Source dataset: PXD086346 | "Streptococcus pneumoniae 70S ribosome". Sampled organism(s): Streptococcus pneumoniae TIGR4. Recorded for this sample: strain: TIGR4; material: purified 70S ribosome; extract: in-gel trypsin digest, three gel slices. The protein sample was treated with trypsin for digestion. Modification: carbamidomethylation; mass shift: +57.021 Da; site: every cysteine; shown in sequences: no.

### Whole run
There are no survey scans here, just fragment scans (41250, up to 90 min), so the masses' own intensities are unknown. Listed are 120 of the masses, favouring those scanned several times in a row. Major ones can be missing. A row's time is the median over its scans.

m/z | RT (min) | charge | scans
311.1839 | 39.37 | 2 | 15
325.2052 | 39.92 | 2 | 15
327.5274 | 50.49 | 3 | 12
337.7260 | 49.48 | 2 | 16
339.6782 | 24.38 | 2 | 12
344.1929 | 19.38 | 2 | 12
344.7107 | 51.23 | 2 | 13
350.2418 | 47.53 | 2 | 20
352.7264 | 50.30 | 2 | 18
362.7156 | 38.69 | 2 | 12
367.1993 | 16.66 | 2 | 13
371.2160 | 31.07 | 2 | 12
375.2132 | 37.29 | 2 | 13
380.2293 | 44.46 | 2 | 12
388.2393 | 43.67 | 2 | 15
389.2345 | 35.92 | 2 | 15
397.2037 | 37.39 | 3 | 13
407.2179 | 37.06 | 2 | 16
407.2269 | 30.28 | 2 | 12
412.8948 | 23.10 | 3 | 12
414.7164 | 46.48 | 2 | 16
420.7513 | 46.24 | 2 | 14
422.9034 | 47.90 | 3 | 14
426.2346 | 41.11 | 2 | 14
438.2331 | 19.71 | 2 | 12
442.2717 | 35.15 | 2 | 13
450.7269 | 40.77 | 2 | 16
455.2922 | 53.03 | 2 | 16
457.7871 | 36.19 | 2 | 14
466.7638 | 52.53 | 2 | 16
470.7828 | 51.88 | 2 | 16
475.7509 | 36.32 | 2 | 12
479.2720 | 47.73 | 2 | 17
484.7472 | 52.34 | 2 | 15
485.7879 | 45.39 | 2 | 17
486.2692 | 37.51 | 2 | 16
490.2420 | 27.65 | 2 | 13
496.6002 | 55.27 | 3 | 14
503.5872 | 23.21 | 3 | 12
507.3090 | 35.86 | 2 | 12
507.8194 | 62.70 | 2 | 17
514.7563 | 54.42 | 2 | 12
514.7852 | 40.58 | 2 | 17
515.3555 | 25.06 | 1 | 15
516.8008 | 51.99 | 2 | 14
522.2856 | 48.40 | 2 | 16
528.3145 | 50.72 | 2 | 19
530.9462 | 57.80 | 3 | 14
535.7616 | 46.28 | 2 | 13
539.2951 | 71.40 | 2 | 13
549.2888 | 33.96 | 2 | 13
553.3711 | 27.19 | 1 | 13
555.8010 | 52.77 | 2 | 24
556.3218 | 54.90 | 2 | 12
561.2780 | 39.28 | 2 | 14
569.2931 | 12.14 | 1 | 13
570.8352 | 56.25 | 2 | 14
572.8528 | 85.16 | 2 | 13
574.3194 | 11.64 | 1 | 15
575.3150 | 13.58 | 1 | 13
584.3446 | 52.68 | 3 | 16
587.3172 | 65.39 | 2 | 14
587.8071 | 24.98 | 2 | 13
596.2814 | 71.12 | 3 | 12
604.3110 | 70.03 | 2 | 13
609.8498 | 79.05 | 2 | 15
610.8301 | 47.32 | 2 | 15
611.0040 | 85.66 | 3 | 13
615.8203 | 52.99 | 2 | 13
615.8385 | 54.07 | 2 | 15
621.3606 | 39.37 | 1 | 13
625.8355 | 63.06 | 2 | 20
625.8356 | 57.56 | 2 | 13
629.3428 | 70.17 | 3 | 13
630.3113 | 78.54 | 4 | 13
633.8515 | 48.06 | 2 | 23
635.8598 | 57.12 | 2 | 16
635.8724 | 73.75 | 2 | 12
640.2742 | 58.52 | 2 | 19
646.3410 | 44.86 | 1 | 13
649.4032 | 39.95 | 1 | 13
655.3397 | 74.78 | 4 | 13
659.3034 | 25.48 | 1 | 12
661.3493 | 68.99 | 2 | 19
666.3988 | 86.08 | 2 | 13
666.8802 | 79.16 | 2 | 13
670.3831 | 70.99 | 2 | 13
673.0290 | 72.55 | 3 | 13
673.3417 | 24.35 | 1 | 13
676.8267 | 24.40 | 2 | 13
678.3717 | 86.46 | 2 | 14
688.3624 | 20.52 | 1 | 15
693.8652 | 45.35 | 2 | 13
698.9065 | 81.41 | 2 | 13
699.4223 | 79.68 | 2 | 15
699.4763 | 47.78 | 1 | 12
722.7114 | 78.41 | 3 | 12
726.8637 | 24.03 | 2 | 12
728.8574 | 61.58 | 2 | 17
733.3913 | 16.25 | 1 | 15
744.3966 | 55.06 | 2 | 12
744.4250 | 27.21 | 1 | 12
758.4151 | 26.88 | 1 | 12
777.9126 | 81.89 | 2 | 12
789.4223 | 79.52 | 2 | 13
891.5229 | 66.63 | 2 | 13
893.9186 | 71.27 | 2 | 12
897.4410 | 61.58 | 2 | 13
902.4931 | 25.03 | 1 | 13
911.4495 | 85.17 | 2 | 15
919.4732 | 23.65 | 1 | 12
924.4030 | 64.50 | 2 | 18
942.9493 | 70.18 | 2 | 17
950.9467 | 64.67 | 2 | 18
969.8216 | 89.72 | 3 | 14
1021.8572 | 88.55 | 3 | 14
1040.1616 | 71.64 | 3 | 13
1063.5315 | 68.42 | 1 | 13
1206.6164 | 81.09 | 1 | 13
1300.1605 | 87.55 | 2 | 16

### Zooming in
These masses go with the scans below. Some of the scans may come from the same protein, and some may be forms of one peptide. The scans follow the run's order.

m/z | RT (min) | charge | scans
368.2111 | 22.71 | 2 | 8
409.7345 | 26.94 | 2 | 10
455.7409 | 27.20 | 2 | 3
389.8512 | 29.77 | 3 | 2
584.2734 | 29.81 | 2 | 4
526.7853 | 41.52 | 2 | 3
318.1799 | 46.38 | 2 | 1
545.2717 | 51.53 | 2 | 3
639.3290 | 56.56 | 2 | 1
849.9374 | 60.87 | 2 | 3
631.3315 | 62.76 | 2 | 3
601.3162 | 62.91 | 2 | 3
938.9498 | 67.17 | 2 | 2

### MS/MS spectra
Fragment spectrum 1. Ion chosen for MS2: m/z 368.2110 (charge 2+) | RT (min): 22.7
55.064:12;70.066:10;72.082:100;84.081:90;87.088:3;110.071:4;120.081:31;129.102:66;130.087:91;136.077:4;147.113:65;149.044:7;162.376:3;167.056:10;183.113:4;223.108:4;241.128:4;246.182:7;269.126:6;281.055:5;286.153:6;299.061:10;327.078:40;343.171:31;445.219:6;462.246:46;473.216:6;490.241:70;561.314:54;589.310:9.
Labelled peaks: none
Shortlist: unassigned

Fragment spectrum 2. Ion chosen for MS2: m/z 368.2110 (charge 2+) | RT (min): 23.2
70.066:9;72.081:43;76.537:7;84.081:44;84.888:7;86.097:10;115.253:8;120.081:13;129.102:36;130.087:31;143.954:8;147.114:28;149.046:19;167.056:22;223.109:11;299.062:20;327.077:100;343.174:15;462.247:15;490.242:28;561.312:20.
Labelled peaks: none
Shortlist: not identified

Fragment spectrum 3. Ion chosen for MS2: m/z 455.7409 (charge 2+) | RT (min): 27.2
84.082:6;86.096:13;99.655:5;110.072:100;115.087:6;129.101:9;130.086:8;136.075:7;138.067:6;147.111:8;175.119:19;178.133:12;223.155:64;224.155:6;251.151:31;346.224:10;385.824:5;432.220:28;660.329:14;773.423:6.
Labelled peaks: 175.119 (y1+ +R) | 432.220 (y3+ +QE) | 660.329 (y5+ +ID) | 773.423 (y6+ +L) | 251.151 (b2+ +HL) | 346.224 (b3-H2O+) | 223.155 (a2+) | 86.096 (imm L/I) | 110.072 (imm H)
Shortlist:
1. HLIDQER, near certain, 98%

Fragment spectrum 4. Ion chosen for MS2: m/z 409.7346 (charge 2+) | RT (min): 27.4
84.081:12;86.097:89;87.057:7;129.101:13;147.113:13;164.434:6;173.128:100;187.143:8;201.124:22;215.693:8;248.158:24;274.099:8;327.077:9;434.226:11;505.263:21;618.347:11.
Labelled peaks: 147.113 (y1+ +K) | 248.158 (y2+ +T) | 434.226 (y4+ +GE) | 505.263 (y5+ +A) | 618.347 (y6+ +I) | 201.124 (b2+ +SL) | 129.101 (y1-H2O+) | 173.128 (a2+) | 84.081 (imm K-NH3) | 86.097 (imm L/I)
Shortlist:
1. SLIAGETK, near certain, 99%

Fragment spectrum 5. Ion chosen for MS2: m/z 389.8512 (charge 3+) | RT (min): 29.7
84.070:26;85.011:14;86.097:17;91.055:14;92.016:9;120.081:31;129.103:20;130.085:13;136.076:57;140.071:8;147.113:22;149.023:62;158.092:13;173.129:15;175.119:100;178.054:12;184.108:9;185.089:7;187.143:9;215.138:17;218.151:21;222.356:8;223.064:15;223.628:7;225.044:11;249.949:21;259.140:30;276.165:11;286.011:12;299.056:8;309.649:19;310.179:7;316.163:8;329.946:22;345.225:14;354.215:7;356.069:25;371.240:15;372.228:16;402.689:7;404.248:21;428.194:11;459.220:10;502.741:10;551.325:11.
Labelled peaks: 175.119 (y1+ +R) | 223.628 (y3++ +RD) | 309.649 (y5++ +GD) | 402.689 (y7++ +AD) | 459.220 (y8++ +L) | 502.741 (y9++ +S) | 158.092 (y1-NH3+) | 86.097 (imm L/I) | 136.076 (imm Y)
Shortlist:
1. YSLADGDRDR, near certain, 99%

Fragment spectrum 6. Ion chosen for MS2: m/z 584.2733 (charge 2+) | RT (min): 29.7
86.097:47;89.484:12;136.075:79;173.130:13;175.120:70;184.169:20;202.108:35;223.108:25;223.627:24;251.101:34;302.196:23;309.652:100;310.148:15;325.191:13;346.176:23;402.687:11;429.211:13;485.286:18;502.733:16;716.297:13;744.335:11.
The same neutral mass as scan 5, at another charge and at about the same time. Recurring here: scan 5's y1+, y5++, y7++ and y9++.
Labelled peaks: 175.120 (y1+ +R) | 309.652 (y5++) | 402.687 (y7++ +AD) | 502.733 (y9++ +SL) | 251.101 (b2+ +YS) | 716.297 (y6-NH3+) | 346.176 (b3-H2O+) | 223.108 (a2+) | 86.097 (imm L/I) | 136.075 (imm Y)
Shortlist:
1. YSLADGDRDR, near certain, 99%

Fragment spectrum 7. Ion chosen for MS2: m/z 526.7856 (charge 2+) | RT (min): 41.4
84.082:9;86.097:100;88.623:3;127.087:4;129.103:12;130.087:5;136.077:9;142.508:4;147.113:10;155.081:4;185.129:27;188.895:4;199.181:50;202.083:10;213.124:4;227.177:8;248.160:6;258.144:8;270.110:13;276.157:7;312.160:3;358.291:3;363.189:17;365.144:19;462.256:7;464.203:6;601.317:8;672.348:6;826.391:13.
Labelled peaks: 147.113 (y1+ +K) | 276.157 (y2+ +E) | 363.189 (y3+ +S) | 462.256 (y4+ +V) | 826.391 (y7+ +SNY) | 227.177 (b2+ +II) | 129.103 (y1-H2O+) | 130.087 (y1-NH3+) | 258.144 (y2-H2O+) | 199.181 (a2+) | 202.083 (internal-SN) | 365.144 (internal-SNY) | 84.082 (imm K-NH3) | 86.097 (imm L/I) | 136.077 (imm Y)
Shortlist:
1. IISNYVSEK, near certain, 99%

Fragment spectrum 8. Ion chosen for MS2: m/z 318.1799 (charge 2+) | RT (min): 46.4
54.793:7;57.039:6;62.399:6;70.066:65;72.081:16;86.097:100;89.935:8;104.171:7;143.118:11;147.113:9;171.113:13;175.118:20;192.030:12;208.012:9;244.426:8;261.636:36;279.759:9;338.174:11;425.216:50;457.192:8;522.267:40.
Labelled peaks: none
Shortlist: no confident match

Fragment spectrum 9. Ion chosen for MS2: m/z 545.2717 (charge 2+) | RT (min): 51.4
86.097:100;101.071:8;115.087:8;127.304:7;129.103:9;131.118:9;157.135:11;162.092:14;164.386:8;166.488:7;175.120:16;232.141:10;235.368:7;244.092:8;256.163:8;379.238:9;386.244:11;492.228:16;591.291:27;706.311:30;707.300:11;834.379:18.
Labelled peaks: 175.120 (y1+ +R) | 232.141 (y2+ +G) | 492.228 (y4+ +ME) | 591.291 (y5+ +V) | 706.311 (y6+ +D) | 834.379 (y7+ +Q) | 256.163 (b3+ +AAI) | 115.087 (a2+) | 244.092 (internal-QD) | 86.097 (imm L/I) | 101.071 (imm Q)
Shortlist:
1. AAIQDVMEGR, near certain, 99%

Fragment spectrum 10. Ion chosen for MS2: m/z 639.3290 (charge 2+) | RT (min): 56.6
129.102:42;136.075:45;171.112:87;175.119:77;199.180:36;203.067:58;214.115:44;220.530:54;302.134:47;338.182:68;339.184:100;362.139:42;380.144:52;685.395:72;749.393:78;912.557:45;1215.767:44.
Labelled peaks: 175.119 (y1+ +R) | 749.393 (y6+) | 203.067 (b2+ +SD) | 302.134 (b3+ +V) | 685.395 (y6-CH4SO+)
Shortlist:
1. SDVNILM[Oxidation]TVNR, likely, 80%
2. SDVNIIM[Oxidation]TVNR, long shot, 5%
The sequence fits with Ile and with Leu.

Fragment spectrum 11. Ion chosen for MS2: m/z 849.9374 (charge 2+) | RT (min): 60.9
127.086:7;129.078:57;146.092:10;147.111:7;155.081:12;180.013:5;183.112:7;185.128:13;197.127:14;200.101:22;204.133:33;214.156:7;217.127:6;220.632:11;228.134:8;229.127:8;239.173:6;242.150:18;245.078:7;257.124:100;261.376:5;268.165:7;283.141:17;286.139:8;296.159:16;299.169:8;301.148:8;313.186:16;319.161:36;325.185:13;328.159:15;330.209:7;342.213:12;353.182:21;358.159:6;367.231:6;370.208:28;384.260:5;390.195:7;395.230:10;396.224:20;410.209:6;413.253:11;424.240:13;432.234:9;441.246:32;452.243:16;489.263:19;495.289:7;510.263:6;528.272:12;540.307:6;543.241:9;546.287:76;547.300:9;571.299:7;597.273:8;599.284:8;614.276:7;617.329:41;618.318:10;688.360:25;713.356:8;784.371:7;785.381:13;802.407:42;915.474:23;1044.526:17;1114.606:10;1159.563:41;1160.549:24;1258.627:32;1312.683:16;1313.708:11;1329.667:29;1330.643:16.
Labelled peaks: 147.111 (y1+ +K) | 204.133 (y2+ +G) | 319.161 (y3+ +D) | 489.263 (y5+ +GI) | 546.287 (y6+ +G) | 617.329 (y7+ +A) | 688.360 (y8+ +A) | 802.407 (y9+ +N) | 915.474 (y10+ +I) | 1044.526 (y11+ +E) | 1159.563 (y12+ +D) | 1258.627 (y13+ +V) | 1329.667 (y14+ +A) | 257.124 (b3+ +GAQ) | 370.208 (b4+ +L) | 441.246 (b5+ +A) | 540.307 (b6+ +V) | 784.371 (b8+ +DE) | 301.148 (y3-H2O+) | 528.272 (y6-H2O+) | 785.381 (y9-NH3+) | 713.356 (y15-NH3++) | 353.182 (b4-NH3+) | 229.127 (a3+) | 342.213 (a4+) | 185.128 (internal-LA) | 200.101 (internal-AQ) | 214.156 (internal-QL-CO) | 228.134 (internal-IN) | 242.150 (internal-QL) | 245.078 (internal-DE) | 286.139 (internal-AVD) | 299.169 (internal-INA) | 313.186 (internal-AQL) | 358.159 (internal-DEI)
Shortlist:
1. GAQLAVDEINAAGGIDGK, near certain, 99%

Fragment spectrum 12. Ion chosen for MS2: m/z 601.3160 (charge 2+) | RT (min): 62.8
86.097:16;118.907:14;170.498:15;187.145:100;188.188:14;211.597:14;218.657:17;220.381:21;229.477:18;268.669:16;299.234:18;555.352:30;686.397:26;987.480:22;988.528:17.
Labelled peaks: 555.352 (y5+) | 686.397 (y6+ +M) | 987.480 (y9+ +DGE) | 187.145 (a2+) | 86.097 (imm L/I)
Shortlist:
1. TLDGEMGILPR, very likely, 90%

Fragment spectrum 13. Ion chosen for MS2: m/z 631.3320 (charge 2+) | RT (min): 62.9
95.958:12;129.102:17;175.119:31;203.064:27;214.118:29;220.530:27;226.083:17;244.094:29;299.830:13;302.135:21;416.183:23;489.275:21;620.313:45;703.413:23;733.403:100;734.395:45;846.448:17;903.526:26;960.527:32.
Labelled peaks: 175.119 (y1+ +R) | 489.275 (y4+ +TVN) | 620.313 (y5+ +M) | 733.403 (y6+ +L) | 960.527 (y8+ +NI) | 203.064 (b2+ +SD) | 302.135 (b3+ +V) | 416.183 (b4+ +N) | 214.118 (internal-VN)
Shortlist:
1. SDVNILMTVNR, very likely, 90%
2. SDVNIIMTVNR, long shot, 10%
The sequence fits with Ile and with Leu.

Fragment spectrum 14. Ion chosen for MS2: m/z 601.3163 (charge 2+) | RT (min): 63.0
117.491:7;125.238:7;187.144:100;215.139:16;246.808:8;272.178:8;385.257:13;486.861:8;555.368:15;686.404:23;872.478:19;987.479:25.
Labelled peaks: 385.257 (y3+ +LPR) | 555.368 (y5+ +GI) | 686.404 (y6+ +M) | 872.478 (y8+ +GE) | 987.479 (y9+ +D) | 215.139 (b2+ +TL) | 187.144 (a2+)
Shortlist:
1. TLDGEMGILPR, near certain, 99%

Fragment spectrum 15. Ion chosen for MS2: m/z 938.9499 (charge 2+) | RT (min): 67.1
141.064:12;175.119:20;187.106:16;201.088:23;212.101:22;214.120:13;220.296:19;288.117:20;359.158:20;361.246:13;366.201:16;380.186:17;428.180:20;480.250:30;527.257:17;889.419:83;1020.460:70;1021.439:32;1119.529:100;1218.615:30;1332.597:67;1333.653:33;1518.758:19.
Labelled peaks: 175.119 (y1+ +R) | 889.419 (y7+) | 1020.460 (y8+ +M) | 1119.529 (y9+ +V) | 1218.615 (y10+ +V) | 1518.758 (y13+ +SVN) | 359.158 (b4+) | 141.064 (b2-H2O+) | 212.101 (b3-H2O+) | 428.180 (b5-H2O+) | 187.106 (internal-SV) | 201.088 (internal-AE) | 214.120 (internal-VN) | 288.117 (internal-SAE)
Shortlist:
1. ASAESVNVVMPYYGYAR, very likely, 90%

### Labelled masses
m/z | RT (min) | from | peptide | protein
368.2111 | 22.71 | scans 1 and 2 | unknown | -
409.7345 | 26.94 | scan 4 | SLIAGETK | cps4A
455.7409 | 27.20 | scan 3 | HLIDQER | atpC
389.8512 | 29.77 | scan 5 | YSLADGDRDR | cps4A
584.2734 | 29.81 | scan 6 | YSLADGDRDR | cps4A
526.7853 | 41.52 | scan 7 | IISNYVSEK | livJ
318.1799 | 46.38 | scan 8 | unknown | -
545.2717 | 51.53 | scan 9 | AAIQDVMEGR | cps4A
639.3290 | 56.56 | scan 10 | SDVNILM[Oxidation]TVNR (I or L uncertain) | cps4A
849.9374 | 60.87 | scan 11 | GAQLAVDEINAAGGIDGK | livJ
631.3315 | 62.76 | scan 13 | SDVNILMTVNR | cps4A
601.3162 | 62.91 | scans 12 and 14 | TLDGEMGILPR | atpC
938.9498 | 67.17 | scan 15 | ASAESVNVVMPYYGYAR | prs1

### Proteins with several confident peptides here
- Scans 3, 12 and 14: 2 peptides of ATP synthase epsilon chain (atpC, P63667). These scans cover residues 27-37 and 114-120 of its 139 residues.
- Scans 4, 5, 6, 9, 10 and 13: 4 peptides of Capsular polysaccharide biosynthesis protein Cps4A (cps4A, A0A0H2UNF1). These scans cover residues 173-180, 245-255, 365-374 and 472-481 of its 481 residues.
- Scans 7 and 11: 2 peptides of Branched-chain amino acid ABC transporter, amino acid-binding protein (livJ, A0A0H2UPD6). These scans cover residues 63-80 and 165-173 of its 386 residues.